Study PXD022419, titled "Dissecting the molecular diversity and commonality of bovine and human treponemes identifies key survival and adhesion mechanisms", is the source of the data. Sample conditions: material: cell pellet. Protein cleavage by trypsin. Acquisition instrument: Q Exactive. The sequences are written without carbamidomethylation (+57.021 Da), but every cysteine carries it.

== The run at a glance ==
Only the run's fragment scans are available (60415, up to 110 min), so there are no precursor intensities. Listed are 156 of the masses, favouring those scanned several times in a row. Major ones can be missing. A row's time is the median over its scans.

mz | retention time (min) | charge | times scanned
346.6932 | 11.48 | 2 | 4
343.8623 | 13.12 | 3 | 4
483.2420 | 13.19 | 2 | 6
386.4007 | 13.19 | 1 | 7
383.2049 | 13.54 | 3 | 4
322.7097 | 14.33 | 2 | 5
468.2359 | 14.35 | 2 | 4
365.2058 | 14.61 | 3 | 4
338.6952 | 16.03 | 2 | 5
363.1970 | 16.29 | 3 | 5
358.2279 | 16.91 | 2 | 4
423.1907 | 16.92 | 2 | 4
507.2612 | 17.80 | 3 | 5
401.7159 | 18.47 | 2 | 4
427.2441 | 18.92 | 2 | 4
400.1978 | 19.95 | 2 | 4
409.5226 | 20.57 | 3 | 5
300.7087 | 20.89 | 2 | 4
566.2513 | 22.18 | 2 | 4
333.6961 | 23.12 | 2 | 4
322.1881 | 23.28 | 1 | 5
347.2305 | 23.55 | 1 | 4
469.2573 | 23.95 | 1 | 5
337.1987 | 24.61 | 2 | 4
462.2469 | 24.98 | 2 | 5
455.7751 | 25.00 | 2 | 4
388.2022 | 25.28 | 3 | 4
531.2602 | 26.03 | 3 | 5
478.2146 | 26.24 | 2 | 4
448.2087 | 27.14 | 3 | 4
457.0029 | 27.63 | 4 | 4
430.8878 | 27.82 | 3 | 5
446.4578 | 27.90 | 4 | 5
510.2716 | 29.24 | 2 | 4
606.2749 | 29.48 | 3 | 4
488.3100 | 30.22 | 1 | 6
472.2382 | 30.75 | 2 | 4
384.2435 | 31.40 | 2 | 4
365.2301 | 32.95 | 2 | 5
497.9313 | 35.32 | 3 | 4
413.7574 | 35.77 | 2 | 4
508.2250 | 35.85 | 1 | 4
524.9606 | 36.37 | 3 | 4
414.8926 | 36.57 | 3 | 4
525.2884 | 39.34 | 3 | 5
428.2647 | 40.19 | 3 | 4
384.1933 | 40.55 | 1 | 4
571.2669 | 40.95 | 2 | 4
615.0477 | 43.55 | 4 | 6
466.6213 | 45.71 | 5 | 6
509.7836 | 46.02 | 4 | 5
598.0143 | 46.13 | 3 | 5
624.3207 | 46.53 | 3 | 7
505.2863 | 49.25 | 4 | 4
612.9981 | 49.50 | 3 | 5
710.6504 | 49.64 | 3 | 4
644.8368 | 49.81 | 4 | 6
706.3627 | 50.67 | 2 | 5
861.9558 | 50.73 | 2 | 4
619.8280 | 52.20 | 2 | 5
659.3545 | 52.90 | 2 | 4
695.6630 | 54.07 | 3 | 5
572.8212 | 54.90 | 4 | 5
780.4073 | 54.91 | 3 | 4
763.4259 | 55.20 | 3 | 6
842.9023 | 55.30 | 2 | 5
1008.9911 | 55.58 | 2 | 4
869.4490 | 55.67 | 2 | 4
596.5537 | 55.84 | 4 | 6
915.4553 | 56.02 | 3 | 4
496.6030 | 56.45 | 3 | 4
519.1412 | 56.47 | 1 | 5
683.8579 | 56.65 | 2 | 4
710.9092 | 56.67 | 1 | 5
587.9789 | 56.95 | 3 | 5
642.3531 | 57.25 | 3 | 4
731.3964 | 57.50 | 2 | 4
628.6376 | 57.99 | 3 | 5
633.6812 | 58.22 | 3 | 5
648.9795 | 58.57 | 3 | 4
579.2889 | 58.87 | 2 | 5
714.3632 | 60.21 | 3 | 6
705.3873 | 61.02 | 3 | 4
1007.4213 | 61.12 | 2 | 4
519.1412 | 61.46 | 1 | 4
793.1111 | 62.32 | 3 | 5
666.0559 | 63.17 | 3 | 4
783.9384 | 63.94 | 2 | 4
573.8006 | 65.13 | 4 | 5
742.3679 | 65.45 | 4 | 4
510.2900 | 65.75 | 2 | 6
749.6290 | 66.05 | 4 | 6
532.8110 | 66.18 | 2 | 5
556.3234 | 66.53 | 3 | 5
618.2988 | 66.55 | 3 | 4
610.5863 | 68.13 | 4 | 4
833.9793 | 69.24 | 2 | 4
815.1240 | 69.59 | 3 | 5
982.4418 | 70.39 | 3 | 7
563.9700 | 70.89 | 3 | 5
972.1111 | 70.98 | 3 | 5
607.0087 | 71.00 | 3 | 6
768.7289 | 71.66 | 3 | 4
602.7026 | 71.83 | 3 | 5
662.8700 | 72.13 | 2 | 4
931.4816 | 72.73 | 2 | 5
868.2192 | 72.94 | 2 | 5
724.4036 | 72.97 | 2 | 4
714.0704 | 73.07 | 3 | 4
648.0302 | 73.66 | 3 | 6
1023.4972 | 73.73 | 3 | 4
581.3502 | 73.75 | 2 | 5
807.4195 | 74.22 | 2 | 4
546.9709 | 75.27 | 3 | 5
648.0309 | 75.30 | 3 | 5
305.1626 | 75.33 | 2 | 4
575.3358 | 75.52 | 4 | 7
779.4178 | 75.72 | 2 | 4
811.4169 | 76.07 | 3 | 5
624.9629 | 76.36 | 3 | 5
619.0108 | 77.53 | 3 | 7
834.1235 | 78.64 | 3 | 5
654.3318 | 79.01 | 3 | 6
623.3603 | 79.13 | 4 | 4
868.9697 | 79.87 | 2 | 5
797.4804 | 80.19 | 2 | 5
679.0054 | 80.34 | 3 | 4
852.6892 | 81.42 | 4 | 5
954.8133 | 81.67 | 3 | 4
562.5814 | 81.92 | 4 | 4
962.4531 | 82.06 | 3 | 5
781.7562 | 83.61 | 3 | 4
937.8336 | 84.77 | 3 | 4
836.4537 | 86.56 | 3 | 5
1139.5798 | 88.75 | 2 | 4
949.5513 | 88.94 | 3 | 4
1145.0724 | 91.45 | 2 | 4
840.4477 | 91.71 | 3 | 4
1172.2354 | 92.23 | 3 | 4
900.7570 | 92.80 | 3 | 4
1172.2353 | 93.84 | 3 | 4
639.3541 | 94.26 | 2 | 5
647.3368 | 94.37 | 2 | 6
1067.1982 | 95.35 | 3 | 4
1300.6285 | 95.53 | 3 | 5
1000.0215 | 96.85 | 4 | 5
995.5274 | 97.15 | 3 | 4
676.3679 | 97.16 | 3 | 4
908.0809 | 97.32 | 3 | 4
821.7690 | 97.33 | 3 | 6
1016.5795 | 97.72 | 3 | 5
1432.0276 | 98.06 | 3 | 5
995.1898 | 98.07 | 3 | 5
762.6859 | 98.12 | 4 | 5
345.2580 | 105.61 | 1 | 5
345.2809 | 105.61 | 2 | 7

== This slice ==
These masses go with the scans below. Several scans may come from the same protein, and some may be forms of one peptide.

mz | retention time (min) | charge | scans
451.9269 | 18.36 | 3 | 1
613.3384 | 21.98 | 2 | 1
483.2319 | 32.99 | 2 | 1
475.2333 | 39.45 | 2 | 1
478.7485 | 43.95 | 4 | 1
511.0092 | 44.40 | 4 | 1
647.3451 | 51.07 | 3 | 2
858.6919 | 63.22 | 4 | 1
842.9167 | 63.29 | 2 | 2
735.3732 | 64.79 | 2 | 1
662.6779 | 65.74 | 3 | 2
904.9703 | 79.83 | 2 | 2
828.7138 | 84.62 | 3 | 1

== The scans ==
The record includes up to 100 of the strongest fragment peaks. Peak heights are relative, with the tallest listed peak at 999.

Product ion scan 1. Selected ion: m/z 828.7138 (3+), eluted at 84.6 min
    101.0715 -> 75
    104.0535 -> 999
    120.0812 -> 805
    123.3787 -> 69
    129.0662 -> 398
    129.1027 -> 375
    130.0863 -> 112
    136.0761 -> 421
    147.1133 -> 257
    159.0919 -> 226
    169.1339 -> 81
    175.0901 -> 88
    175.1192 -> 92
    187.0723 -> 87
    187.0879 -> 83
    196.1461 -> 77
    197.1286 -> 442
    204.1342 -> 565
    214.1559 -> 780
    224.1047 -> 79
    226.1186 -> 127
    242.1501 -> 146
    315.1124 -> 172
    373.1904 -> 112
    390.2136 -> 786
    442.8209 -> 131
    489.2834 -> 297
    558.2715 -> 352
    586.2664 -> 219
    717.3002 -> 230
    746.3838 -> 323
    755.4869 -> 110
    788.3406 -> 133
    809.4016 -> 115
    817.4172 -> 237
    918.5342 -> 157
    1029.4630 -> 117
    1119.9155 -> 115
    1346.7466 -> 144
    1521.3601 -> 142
Interpreted peaks: 147.11 (y1 +K), 204.13 (y2 +G), 390.21 (y3 +W), 489.28 (y4 +V), 746.38 (y7 +AGE), 817.42 (y8 +A), 242.15 (b2 +QI), 129.10 (y1-H2O), 130.09 (y1-NH3), 373.19 (y3-NH3), 809.40 (b8-H2O), 101.07 (a1), 214.16 (a2), 129.07 (int. AG), 187.07 (int. GE), 315.11 (int. PGC), 586.27 (int. PGCTGI), 104.05 (imm M), 120.08 (imm F), 159.09 (imm W)
Peptide matches:
1) QIPGCTGIMAMMDNFAAGEVWGK 90%
Source protein: Mannonate dehydratase (uxuA, A0A0B7H3E3, Treponema phagedenis)

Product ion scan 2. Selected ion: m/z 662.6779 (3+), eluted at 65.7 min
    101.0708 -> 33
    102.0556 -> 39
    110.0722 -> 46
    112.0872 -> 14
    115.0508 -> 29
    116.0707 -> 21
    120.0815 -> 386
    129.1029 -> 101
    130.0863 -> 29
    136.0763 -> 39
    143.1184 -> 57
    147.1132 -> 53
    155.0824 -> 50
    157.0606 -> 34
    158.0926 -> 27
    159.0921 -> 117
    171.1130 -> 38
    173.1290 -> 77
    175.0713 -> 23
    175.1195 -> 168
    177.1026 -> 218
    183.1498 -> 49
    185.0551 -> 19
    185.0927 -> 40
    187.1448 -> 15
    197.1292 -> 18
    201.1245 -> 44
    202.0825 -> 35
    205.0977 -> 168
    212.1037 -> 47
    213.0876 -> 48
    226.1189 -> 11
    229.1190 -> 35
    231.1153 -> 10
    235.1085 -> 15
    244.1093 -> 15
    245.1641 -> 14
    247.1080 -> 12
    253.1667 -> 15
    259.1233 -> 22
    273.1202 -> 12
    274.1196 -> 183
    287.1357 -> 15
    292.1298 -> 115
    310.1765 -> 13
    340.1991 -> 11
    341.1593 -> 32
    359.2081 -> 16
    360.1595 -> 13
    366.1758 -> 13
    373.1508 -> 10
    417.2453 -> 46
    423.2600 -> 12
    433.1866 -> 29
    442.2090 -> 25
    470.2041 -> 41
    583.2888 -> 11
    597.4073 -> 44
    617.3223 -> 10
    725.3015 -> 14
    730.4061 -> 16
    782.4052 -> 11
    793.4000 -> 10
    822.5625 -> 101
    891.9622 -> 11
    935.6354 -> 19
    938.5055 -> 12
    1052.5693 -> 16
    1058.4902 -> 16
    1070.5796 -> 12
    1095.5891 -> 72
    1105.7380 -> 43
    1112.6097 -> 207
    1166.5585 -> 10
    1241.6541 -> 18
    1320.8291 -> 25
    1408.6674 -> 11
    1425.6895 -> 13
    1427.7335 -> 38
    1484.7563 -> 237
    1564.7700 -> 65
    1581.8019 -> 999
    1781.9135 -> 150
Interpreted peaks: 175.12 (y1 +R), 417.25 (y3 +LE), 617.32 (y5 +AE), 730.41 (y6 +L), 1112.61 (y9 +PER), 1241.65 (y10 +E), 1427.73 (y11 +W), 1484.76 (y12 +G), 1581.80 (y13 +P), 1781.91 (y15 +SL), 205.10 (b2 +GF), 292.13 (b3 +S), 158.09 (y1-NH3), 287.14 (y2-NH3), 1095.59 (y9-NH3), 1564.77 (y13-NH3), 782.41 (y13-H2O++), 274.12 (b3-H2O), 177.10 (a2), 155.08 (int. PG), 173.13 (int. SL-CO), 201.12 (int. SL), 235.11 (int. FS), 244.11 (int. GW), 341.16 (int. PGW), 373.15 (int. GWE), 470.20 (int. PGWE), 102.06 (imm E), 112.09 (imm R-NH3), 120.08 (imm F), 159.09 (imm W)
Peptide matches:
1) GFSLPGWEPERLAELER 99%
Source protein: Mannonate dehydratase (uxuA, A0A0B7H3E3, Treponema phagedenis)

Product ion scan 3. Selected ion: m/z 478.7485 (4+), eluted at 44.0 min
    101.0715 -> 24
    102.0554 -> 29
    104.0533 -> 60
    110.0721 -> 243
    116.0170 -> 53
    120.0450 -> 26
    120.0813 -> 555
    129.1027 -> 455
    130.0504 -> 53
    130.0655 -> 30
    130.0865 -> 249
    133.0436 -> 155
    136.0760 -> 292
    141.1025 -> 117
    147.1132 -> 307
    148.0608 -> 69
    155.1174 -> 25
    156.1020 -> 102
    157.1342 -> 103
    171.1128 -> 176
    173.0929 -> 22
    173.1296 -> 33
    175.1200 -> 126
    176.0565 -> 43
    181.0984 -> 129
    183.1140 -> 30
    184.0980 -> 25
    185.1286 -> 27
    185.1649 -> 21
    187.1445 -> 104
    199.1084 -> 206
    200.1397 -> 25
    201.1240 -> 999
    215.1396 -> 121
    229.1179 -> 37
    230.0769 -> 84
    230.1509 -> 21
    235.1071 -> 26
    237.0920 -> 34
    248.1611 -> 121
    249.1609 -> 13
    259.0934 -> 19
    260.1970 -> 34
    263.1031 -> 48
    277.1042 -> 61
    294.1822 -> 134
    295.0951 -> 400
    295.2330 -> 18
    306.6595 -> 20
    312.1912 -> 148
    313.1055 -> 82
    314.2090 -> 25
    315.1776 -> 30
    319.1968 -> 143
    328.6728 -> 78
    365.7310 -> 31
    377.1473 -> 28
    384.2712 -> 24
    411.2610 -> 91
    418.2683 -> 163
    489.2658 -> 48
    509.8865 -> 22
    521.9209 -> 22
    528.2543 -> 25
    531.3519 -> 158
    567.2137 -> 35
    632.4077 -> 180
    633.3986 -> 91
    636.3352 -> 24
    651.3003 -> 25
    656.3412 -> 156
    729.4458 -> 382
Interpreted peaks: 147.11 (y1 +K), 260.20 (y2 +I), 489.27 (y4 +DN), 636.34 (y5 +F), 656.34 (b6), 328.67 (b6++), 129.10 (y1-H2O), 130.09 (y1-NH3), 199.11 (b2-NH3), 377.15 (int. FDN), 110.07 (imm H), 120.08 (imm F), 133.04 (imm C(cam)), 136.08 (imm Y)
Peptide matches:
1) KSTTTHILYACFDNIK 90%
Source protein: Small ribosomal subunit protein uS7 (rpsG, A0A0B7GTV5, Treponema phagedenis)

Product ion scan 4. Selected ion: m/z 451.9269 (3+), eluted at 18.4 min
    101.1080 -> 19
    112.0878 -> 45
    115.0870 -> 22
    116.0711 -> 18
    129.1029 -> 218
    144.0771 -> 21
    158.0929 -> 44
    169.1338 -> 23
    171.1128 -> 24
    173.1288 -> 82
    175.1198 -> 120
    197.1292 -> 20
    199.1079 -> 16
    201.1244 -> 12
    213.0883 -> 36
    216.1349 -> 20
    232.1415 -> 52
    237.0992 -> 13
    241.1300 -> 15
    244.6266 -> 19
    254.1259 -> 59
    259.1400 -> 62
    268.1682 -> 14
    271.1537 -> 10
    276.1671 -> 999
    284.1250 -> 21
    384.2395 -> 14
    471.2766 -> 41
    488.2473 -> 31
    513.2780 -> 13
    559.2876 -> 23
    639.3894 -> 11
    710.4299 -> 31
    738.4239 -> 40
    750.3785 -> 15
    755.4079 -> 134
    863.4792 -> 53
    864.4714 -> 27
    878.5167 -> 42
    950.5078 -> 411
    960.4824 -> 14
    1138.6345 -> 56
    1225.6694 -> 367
Interpreted peaks: 175.12 (y1 +R), 276.17 (y2 +T), 488.25 (y4 +PD), 244.63 (y4++), 559.29 (y5 +A), 755.41 (y7 +PV), 513.28 (y9++ +NR), 1138.63 (y10 +I), 1225.67 (y11 +S), 216.13 (b2 +KS), 158.09 (y1-NH3), 259.14 (y2-NH3), 199.11 (b2-NH3), 101.11 (a1), 169.13 (int. PV-CO), 171.11 (int. VA), 173.13 (int. SI-CO), 197.13 (int. PV), 201.12 (int. SI), 213.09 (int. PD), 268.17 (int. PVA), 271.15 (int. NR), 284.13 (int. APD), 384.24 (int. INR), 112.09 (imm R-NH3)
Peptide matches:
1) KSINRPVAPDTR 99%
Source protein: Small ribosomal subunit protein uS7 (rpsG, A0A0B7GTV5, Treponema phagedenis)

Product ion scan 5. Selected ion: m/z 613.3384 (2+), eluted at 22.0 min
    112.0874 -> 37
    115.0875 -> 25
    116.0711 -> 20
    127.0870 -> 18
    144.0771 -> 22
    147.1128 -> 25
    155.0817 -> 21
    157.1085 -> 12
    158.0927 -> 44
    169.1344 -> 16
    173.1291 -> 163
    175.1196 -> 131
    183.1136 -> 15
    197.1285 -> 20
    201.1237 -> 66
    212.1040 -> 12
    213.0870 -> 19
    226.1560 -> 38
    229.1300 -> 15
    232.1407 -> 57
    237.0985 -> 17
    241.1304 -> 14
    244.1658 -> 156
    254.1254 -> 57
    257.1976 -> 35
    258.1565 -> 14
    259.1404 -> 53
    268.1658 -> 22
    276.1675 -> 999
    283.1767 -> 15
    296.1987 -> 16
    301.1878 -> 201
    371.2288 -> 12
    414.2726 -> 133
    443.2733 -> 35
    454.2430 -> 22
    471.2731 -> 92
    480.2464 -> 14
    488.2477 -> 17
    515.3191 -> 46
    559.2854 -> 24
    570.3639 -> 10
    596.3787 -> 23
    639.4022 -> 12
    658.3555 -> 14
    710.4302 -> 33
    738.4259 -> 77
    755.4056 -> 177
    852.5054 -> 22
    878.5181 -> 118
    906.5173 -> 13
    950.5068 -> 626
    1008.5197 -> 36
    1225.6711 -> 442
Compared with scan 4, this peptide measures about 128.10 Da lighter. The peaks in common include that scan's y1, y2, y4, y5 and y7.
Interpreted peaks: 175.12 (y1 +R), 276.17 (y2 +T), 488.25 (y4 +PD), 559.29 (y5 +A), 658.36 (y6 +V), 755.41 (y7 +P), 201.12 (b2 +SI), 471.27 (b4 +NR), 738.43 (b7 +PVA), 950.51 (b9 +PD), 157.11 (y1-H2O), 158.09 (y1-NH3), 258.16 (y2-H2O), 259.14 (y2-NH3), 1008.52 (y9-NH3), 183.11 (b2-H2O), 454.24 (b4-NH3), 173.13 (a2), 443.27 (a4), 710.43 (a7), 1225.67 (precursor), 169.13 (int. PV-CO), 197.13 (int. PV), 213.09 (int. PD), 268.17 (int. PVA), 480.25 (int. PVAPD), 112.09 (imm R-NH3)
Peptide matches:
1) SINRPVAPDTR 99%
Source protein: Small ribosomal subunit protein uS7 (rpsG, A0A0B7GTV5, Treponema phagedenis)

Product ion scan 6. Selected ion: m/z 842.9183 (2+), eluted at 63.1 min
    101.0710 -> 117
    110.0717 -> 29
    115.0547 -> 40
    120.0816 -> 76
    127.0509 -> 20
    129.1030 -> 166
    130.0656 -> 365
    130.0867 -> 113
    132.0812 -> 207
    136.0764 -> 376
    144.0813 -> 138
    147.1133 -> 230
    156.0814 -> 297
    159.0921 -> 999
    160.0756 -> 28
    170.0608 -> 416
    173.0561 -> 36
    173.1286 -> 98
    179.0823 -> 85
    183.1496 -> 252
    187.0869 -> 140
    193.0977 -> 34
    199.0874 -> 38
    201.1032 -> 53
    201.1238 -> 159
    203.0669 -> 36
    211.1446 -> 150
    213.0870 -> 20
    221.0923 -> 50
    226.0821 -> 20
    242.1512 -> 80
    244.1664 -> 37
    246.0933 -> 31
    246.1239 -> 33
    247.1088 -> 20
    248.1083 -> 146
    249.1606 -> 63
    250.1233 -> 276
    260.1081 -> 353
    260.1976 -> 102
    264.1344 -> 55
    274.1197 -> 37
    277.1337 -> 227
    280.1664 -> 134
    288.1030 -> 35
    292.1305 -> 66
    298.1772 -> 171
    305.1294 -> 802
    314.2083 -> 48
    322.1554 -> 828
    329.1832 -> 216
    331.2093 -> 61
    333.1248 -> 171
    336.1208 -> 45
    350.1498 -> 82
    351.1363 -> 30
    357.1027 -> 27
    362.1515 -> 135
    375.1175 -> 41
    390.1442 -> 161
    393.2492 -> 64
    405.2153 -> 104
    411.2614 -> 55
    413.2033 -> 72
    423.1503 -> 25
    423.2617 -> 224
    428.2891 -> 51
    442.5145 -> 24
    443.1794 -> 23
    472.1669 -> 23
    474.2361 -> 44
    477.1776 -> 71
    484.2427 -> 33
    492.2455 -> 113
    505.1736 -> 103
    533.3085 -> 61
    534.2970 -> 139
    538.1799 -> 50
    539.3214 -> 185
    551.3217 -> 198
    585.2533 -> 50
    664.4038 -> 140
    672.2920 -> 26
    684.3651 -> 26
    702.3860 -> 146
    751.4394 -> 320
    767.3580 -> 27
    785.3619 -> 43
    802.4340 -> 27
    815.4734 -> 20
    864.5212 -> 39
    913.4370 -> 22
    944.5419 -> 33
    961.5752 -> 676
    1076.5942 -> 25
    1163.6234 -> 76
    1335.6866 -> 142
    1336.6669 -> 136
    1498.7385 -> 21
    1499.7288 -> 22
Interpreted peaks: 147.11 (y1 +K), 260.20 (y2 +I), 423.26 (y3 +Y), 551.32 (y4 +Q), 664.40 (y5 +L), 751.44 (y6 +S), 864.52 (y7 +I), 961.58 (y8 +P), 1076.59 (y9 +D), 1163.62 (y10 +S), 1335.69 (y12 +GD), 1498.74 (y13 +Y), 350.15 (b2 +WY), 129.10 (y1-H2O), 130.09 (y1-NH3), 533.31 (y4-H2O), 534.30 (y4-NH3), 944.54 (y8-NH3), 322.16 (a2), 280.17 (int. PIS-H2O), 298.18 (int. PIS), 314.21 (int. ISL), 329.18 (int. SLQ), 336.12 (int. YGD), 375.12 (int. GDSD), 405.22 (int. LQY), 411.26 (int. PISL), 413.20 (int. SDPI), 423.15 (int. YGDS), 492.25 (int. SLQY), 539.32 (int. PISLQ), 702.39 (int. PISLQY), 101.07 (imm Q), 136.08 (imm Y), 159.09 (imm W)
Peptide matches:
1) WYGDSDPISLQYIK 99%
Source protein: Mannonate dehydratase (uxuA, A0A0B7H3E3, Treponema phagedenis)

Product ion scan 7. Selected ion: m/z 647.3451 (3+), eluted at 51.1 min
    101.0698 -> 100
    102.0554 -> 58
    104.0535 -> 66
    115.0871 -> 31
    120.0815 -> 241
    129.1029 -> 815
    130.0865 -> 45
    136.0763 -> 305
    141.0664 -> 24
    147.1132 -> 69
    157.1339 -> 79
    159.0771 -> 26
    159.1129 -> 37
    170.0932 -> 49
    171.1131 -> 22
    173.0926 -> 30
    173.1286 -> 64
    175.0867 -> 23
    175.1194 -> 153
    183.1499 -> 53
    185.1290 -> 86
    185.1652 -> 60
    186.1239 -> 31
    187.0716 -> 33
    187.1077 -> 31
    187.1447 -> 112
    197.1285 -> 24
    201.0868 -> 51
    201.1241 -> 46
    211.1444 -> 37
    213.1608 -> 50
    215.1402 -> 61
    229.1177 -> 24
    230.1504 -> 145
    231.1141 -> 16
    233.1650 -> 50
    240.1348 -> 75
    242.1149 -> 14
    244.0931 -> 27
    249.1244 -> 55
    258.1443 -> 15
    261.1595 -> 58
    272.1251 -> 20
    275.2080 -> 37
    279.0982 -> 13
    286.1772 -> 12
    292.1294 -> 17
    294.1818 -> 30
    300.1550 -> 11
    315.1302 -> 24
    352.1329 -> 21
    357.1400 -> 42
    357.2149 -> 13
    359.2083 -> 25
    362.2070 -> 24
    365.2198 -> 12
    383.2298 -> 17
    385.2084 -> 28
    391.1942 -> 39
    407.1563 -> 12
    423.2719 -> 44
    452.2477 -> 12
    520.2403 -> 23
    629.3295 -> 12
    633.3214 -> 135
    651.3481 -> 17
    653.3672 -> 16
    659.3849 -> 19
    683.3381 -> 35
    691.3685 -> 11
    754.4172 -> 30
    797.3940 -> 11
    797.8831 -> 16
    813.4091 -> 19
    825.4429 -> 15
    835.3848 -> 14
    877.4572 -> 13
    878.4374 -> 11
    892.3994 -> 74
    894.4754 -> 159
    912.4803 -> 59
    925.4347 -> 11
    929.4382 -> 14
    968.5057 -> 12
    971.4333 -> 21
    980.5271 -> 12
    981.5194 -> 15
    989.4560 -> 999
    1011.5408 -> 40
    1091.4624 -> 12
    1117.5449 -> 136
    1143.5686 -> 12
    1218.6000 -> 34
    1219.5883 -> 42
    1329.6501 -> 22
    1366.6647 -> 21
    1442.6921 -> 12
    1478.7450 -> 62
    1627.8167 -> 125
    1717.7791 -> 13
Interpreted peaks: 147.11 (y1 +K), 275.21 (y2 +K), 980.53 (y9), 1143.57 (y10 +Y), 1329.65 (y12 +DA), 185.13 (b2 +LA), 385.21 (b4 +AE), 129.10 (y1-H2O), 130.09 (y1-NH3), 157.13 (a2), 357.21 (a4), 102.06 (imm E), 120.08 (imm F), 136.08 (imm Y)
Peptide matches:
1) LAAEIIDAYNNTGTAFKK 85%
Source protein: Small ribosomal subunit protein uS7 (rpsG, A0A0B7GTV5, Treponema phagedenis)
Likely co-fragmented peptide: ADQKPITASVVLFTKPGSDIETDR/4 at m/z 647.85, with 175.12 (y1), 187.07 (b2), 315.13 (b3), 391.19 (y3), 520.24 (y4), 633.32 (y5), 653.37 (b6), 825.44 (b8), 835.38 (y7), 892.40 (y8), 912.48 (b9), 989.46 (y9), 1117.54 (y10), 1218.60 (y11), 1478.75 (y13)

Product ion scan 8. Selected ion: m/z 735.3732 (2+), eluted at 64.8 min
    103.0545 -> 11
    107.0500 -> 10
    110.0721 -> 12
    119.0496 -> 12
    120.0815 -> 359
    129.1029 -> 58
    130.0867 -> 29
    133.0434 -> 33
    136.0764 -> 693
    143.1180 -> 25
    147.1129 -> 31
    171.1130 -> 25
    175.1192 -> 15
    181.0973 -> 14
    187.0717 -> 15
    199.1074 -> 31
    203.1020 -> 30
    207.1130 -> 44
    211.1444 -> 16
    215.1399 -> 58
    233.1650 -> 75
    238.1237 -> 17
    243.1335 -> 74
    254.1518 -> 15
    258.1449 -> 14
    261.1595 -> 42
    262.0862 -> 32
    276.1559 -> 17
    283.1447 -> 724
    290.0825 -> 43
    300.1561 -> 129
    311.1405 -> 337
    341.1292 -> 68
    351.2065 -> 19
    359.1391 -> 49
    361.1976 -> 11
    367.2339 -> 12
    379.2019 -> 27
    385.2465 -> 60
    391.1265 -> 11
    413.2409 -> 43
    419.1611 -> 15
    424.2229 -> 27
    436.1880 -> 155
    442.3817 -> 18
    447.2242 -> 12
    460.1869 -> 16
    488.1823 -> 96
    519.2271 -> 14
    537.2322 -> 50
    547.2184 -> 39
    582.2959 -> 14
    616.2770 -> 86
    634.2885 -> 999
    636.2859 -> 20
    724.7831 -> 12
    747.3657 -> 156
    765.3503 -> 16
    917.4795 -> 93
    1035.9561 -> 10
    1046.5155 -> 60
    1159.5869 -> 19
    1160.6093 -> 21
Interpreted peaks: 147.11 (y1 +K), 276.16 (y2 +E), 436.19 (y3 +C), 537.23 (y4 +T), 634.29 (y5 +P), 747.37 (y6 +I), 917.48 (y8 +GI), 1046.52 (y9 +E), 1159.59 (y10 +L), 311.14 (b2 +YF), 424.22 (b3 +L), 129.10 (y1-H2O), 130.09 (y1-NH3), 258.14 (y2-H2O), 419.16 (y3-NH3), 519.23 (y4-H2O), 616.28 (y5-H2O), 283.14 (a2), 143.12 (int. GI-CO), 171.11 (int. GI), 181.10 (int. PT-H2O), 187.07 (int. EG), 199.11 (int. PT), 211.14 (int. IP), 215.14 (int. LE-CO), 233.17 (int. FL-CO), 243.13 (int. LE), 261.16 (int. FL), 262.09 (int. TC), 290.08 (int. CE), 300.16 (int. LEG), 341.13 (int. PTC-H2O), 359.14 (int. PTC), 391.13 (int. TCE), 413.24 (int. LEGI), 447.22 (int. FLEG), 488.18 (int. PTCE), 120.08 (imm F), 133.04 (imm C(cam)), 136.08 (imm Y)
Peptide matches:
1) YFLEGIIPTCEK 99%
Source protein: Mannonate dehydratase (uxuA, A0A0B7H3E3, Treponema phagedenis)

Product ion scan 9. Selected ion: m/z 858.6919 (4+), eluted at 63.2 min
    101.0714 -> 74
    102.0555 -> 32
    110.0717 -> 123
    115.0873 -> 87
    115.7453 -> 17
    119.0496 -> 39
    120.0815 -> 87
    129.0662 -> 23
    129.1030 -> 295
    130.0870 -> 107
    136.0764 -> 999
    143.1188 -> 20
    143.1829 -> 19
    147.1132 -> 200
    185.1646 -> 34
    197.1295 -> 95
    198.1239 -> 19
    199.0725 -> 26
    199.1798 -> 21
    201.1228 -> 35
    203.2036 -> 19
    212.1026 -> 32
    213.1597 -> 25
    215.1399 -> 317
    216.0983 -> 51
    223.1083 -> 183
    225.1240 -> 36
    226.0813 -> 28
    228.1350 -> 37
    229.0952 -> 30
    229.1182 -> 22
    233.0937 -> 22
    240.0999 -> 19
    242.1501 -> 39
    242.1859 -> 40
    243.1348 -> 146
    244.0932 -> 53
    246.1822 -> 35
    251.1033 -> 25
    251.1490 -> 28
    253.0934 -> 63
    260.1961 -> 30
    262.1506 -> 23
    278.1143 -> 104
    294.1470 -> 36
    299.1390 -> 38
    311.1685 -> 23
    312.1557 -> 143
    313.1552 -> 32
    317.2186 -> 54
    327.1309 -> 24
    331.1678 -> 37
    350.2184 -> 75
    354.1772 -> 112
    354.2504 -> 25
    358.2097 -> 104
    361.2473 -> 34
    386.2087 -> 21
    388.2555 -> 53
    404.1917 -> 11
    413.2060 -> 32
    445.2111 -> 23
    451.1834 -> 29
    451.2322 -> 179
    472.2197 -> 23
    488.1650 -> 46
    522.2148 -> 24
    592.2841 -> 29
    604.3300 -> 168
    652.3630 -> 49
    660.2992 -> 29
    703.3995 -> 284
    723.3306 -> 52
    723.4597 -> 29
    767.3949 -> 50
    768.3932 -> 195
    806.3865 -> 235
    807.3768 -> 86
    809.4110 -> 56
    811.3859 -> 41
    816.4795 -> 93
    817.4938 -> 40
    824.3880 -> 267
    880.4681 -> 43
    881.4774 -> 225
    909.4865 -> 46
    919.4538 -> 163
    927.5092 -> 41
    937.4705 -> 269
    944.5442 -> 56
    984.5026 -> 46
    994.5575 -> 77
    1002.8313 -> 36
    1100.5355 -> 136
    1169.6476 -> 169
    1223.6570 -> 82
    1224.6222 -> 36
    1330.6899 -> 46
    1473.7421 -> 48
Interpreted peaks: 147.11 (y1 +K), 260.20 (y2 +I), 361.25 (y3 +T), 604.33 (y5 +EN), 703.40 (y6 +V), 816.48 (y7 +L), 944.54 (y8 +Q), 1169.65 (y10 +PQ), 213.16 (b2 +VL), 350.22 (b3 +H), 723.33 (b7), 824.39 (b8 +T), 937.47 (b9 +L), 1100.54 (b10 +Y), 129.10 (y1-H2O), 130.09 (y1-NH3), 242.19 (y2-H2O), 927.51 (y8-NH3), 806.39 (b8-H2O), 404.19 (b8-NH3++), 919.45 (b9-H2O), 185.16 (a2), 197.13 (int. TL-H2O), 201.12 (int. DL-CO), 215.14 (int. TL), 216.10 (int. NT), 226.08 (int. NE-H2O), 229.12 (int. DL), 242.15 (int. QL), 244.09 (int. NE), 251.15 (int. LH), 253.09 (int. HD), 278.11 (int. YN), 299.14 (int. YY-CO), 327.13 (int. YY), 354.18 (int. PQQ), 488.17 (int. NEED), 101.07 (imm Q), 102.06 (imm E), 110.07 (imm H), 136.08 (imm Y)
Peptide matches:
1) VLHDGSNTLYYNEEDLKGLTPQQLVENTIK 90%
Source protein: Mannonate dehydratase (uxuA, A0A0B7H3E3, Treponema phagedenis)
Likely co-fragmented peptide: ELSYNNLIDTYAAVK/2 at m/z 857.44, with 243.13 (b2), 246.18 (y2), 317.22 (y3), 388.26 (y4), 652.36 (y6), 767.39 (y7)

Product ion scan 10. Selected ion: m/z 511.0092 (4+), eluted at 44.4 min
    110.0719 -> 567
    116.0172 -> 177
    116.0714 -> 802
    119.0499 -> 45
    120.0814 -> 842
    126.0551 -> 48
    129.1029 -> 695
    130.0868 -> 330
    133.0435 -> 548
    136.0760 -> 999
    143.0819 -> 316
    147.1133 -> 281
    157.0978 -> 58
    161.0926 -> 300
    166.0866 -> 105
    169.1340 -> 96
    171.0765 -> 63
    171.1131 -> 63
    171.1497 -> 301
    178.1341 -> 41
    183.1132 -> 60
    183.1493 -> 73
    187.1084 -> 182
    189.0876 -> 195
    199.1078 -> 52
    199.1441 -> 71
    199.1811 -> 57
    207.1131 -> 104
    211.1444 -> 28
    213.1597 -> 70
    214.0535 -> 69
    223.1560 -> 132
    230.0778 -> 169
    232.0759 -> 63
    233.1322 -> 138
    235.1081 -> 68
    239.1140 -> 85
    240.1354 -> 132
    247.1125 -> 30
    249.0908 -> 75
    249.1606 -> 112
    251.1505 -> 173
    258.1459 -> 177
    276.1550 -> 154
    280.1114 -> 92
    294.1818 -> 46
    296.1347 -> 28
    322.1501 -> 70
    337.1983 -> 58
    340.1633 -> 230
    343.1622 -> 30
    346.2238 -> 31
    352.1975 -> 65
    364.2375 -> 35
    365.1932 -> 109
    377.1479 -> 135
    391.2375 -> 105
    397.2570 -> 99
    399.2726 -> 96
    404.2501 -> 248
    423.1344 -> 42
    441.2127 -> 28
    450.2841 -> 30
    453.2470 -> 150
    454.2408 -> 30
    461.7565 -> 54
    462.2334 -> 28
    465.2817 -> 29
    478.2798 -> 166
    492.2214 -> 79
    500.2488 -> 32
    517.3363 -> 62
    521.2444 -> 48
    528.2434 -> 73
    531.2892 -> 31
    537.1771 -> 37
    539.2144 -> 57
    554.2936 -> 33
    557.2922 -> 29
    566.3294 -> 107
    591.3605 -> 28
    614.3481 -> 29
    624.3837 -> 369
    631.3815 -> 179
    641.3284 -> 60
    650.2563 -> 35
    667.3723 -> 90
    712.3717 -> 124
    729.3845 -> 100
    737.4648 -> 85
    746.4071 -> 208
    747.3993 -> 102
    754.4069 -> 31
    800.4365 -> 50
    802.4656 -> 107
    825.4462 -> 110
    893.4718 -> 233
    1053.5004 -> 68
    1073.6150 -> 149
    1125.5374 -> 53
Interpreted peaks: 147.11 (y1 +K), 276.16 (y2 +E), 404.25 (y3 +K), 517.34 (y4 +I), 631.38 (y5 +N), 746.41 (y6 +D), 893.47 (y7 +F), 1053.50 (y8 +C), 189.09 (b2 +ST), 528.24 (b5 +TTH), 641.33 (b6 +I), 754.41 (b7 +L), 129.10 (y1-H2O), 130.09 (y1-NH3), 258.15 (y2-H2O), 614.35 (y5-NH3), 729.38 (y6-NH3), 365.19 (y6-NH3++), 171.08 (b2-H2O), 161.09 (a2), 500.25 (a5), 322.15 (int. TTH-H2O), 340.16 (int. TTH), 343.16 (int. DNI), 352.20 (int. THI), 364.24 (int. HIL), 377.15 (int. FDN), 423.13 (int. CFD), 441.21 (int. TTTH), 453.25 (int. TTHI), 465.28 (int. THIL), 537.18 (int. CFDN), 110.07 (imm H), 120.08 (imm F), 133.04 (imm C(cam)), 136.08 (imm Y)
Peptide matches:
1) STTTHILYACFDNIKEK 99%
Source protein: Small ribosomal subunit protein uS7 (rpsG, A0A0B7GTV5, Treponema phagedenis)

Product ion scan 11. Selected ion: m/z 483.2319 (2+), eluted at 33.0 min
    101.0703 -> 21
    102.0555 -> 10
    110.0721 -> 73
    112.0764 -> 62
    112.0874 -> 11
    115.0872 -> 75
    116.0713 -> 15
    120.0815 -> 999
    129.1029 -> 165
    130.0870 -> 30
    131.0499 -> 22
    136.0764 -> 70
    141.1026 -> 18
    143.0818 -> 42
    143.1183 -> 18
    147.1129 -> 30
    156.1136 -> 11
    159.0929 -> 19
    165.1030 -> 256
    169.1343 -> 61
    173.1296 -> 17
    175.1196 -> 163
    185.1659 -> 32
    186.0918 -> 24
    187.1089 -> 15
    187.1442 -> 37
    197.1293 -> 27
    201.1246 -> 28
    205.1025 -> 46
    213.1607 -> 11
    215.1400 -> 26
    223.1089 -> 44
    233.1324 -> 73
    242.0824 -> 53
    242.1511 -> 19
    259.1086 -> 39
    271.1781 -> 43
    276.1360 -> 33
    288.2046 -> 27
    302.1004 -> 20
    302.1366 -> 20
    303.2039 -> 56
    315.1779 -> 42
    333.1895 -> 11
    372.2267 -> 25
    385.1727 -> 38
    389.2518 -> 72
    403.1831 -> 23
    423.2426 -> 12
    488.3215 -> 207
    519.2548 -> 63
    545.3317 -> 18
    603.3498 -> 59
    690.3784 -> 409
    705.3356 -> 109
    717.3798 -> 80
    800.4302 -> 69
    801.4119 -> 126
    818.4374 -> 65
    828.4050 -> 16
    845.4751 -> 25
Interpreted peaks: 175.12 (y1 +R), 333.19 (y3 +TG), 519.25 (y5 +GE), 705.34 (y6 +W), 315.18 (y3-H2O), 223.11 (y4-NH3++), 197.13 (b2-CH4SO), 233.13 (a2), 102.06 (imm E), 112.09 (imm R-NH3), 159.09 (imm W)
Peptide matches:
1) M(ox)IWGETGR 90%
Source protein: Mannonate dehydratase (uxuA, A0A0B7H3E3, Treponema phagedenis)
Likely co-fragmented peptide: FQSDVTIR/2 at m/z 483.26, with 276.14 (b2), 288.20 (y2), 389.25 (y3), 488.32 (y4), 603.35 (y5), 690.38 (y6), 818.44 (y7)

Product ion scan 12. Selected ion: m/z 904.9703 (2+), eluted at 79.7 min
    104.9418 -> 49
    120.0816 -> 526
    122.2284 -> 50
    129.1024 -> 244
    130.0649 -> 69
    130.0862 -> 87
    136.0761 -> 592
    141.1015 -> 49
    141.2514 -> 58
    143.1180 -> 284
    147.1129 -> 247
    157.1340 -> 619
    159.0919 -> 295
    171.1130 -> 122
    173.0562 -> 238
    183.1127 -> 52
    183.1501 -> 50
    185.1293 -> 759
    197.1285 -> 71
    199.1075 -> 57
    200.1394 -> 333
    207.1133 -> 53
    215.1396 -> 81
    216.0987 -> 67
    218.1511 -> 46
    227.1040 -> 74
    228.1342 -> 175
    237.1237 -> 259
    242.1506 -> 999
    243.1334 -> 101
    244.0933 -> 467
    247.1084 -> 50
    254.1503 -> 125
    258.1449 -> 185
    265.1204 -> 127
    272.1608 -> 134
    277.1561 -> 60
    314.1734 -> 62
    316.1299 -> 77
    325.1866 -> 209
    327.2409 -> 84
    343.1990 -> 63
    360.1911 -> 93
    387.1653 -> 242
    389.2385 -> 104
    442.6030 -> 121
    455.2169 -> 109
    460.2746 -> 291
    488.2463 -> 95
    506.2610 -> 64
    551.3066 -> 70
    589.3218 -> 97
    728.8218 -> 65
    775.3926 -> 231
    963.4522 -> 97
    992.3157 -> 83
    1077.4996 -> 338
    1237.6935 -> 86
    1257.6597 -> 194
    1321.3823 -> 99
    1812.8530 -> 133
Interpreted peaks: 147.11 (y1 +K), 389.24 (y3 +LE), 460.27 (y4 +A), 589.32 (y5 +E), 775.39 (y6 +W), 963.45 (y8 +GM), 1077.50 (y9 +N), 185.13 (b2 +AL), 242.15 (b3 +G), 129.10 (y1-H2O), 130.09 (y1-NH3), 258.14 (y2-H2O), 157.13 (a2), 143.12 (int. LG-CO), 171.11 (int. LG), 197.13 (int. LT-H2O), 200.14 (int. LN-CO), 215.14 (int. LT), 228.13 (int. LN), 243.13 (int. LE), 254.15 (int. GLT-H2O), 272.16 (int. GLT), 277.16 (int. YL), 316.13 (int. WE), 387.17 (int. WEA), 136.08 (imm Y), 159.09 (imm W)
Peptide matches:
1) ALGLTYLNGMWEALEK 98%
Source protein: Mannonate dehydratase (uxuA, A0A0B7H3E3, Treponema phagedenis)

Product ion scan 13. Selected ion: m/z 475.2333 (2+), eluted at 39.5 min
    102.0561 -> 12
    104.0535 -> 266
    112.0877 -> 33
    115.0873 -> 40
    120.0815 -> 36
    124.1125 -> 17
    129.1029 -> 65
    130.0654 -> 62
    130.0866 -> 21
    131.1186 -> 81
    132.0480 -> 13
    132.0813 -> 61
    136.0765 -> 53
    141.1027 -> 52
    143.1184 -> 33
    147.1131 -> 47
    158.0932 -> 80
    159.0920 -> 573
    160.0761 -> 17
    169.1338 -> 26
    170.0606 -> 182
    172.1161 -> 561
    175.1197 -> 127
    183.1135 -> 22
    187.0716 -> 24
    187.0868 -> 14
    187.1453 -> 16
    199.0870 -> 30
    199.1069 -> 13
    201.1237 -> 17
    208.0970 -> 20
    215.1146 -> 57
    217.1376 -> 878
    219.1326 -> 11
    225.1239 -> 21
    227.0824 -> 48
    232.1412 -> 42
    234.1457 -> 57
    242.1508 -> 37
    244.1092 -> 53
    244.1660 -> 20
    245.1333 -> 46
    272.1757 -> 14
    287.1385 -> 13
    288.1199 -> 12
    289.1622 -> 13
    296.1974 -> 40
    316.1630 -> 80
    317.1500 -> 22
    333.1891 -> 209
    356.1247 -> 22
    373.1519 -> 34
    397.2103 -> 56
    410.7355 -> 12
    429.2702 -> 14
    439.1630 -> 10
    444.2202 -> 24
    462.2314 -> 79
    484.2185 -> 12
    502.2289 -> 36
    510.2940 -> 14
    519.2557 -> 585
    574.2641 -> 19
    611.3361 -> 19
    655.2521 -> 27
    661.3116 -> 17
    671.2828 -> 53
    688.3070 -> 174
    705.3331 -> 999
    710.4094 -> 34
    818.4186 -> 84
Against scan 11, this peptide measures about 16.00 Da lighter. The peaks in common include scan 11's y1, y3, y5 and y6.
Interpreted peaks: 175.12 (y1 +R), 232.14 (y2 +G), 333.19 (y3 +T), 462.23 (y4 +E), 519.26 (y5 +G), 705.33 (y6 +W), 818.42 (y7 +I), 245.13 (b2 +MI), 158.09 (y1-NH3), 215.11 (y2-NH3), 316.16 (y3-NH3), 444.22 (y4-H2O), 502.23 (y5-NH3), 688.31 (y6-NH3), 217.14 (a2), 187.07 (int. GE), 244.11 (int. WG), 288.12 (int. GET), 373.15 (int. WGE), 102.06 (imm E), 104.05 (imm M), 112.09 (imm R-NH3), 159.09 (imm W)
Peptide matches:
1) MIWGETGR 99%
Source protein: Mannonate dehydratase (uxuA, A0A0B7H3E3, Treponema phagedenis)

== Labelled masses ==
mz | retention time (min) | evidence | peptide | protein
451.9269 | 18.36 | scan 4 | KSINRPVAPDTR | rpsG
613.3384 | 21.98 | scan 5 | SINRPVAPDTR | rpsG
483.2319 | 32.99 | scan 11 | M(ox)IWGETGR | uxuA
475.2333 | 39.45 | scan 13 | MIWGETGR | uxuA
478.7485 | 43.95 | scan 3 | KSTTTHILYACFDNIK | rpsG
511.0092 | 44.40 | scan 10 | STTTHILYACFDNIKEK | rpsG
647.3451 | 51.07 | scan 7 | LAAEIIDAYNNTGTAFKK | rpsG
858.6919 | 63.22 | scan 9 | VLHDGSNTLYYNEEDLKGLTPQQLVENTIK | uxuA
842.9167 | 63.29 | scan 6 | WYGDSDPISLQYIK | uxuA
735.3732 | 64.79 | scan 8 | YFLEGIIPTCEK | uxuA
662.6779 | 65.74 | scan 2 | GFSLPGWEPERLAELER | uxuA
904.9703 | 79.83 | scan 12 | ALGLTYLNGMWEALEK | uxuA
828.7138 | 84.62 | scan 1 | QIPGCTGIMAMMDNFAAGEVWGK | uxuA

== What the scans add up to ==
- Scans 1, 2, 6, 8, 9, 11, 12 and 13: 7 peptides of Mannonate dehydratase (uxuA, A0A0B7H3E3, Treponema phagedenis). These scans cover residues 7-43, 119-148, 152-168, 187-198, 322-329 and 338-353 of its 355 residues.
- Scans 3, 4, 5, 7 and 10: 5 peptides of Small ribosomal subunit protein uS7 (rpsG, A0A0B7GTV5, Treponema phagedenis). These scans cover residues 6-17, 36-53 and 120-137 of its 156 residues.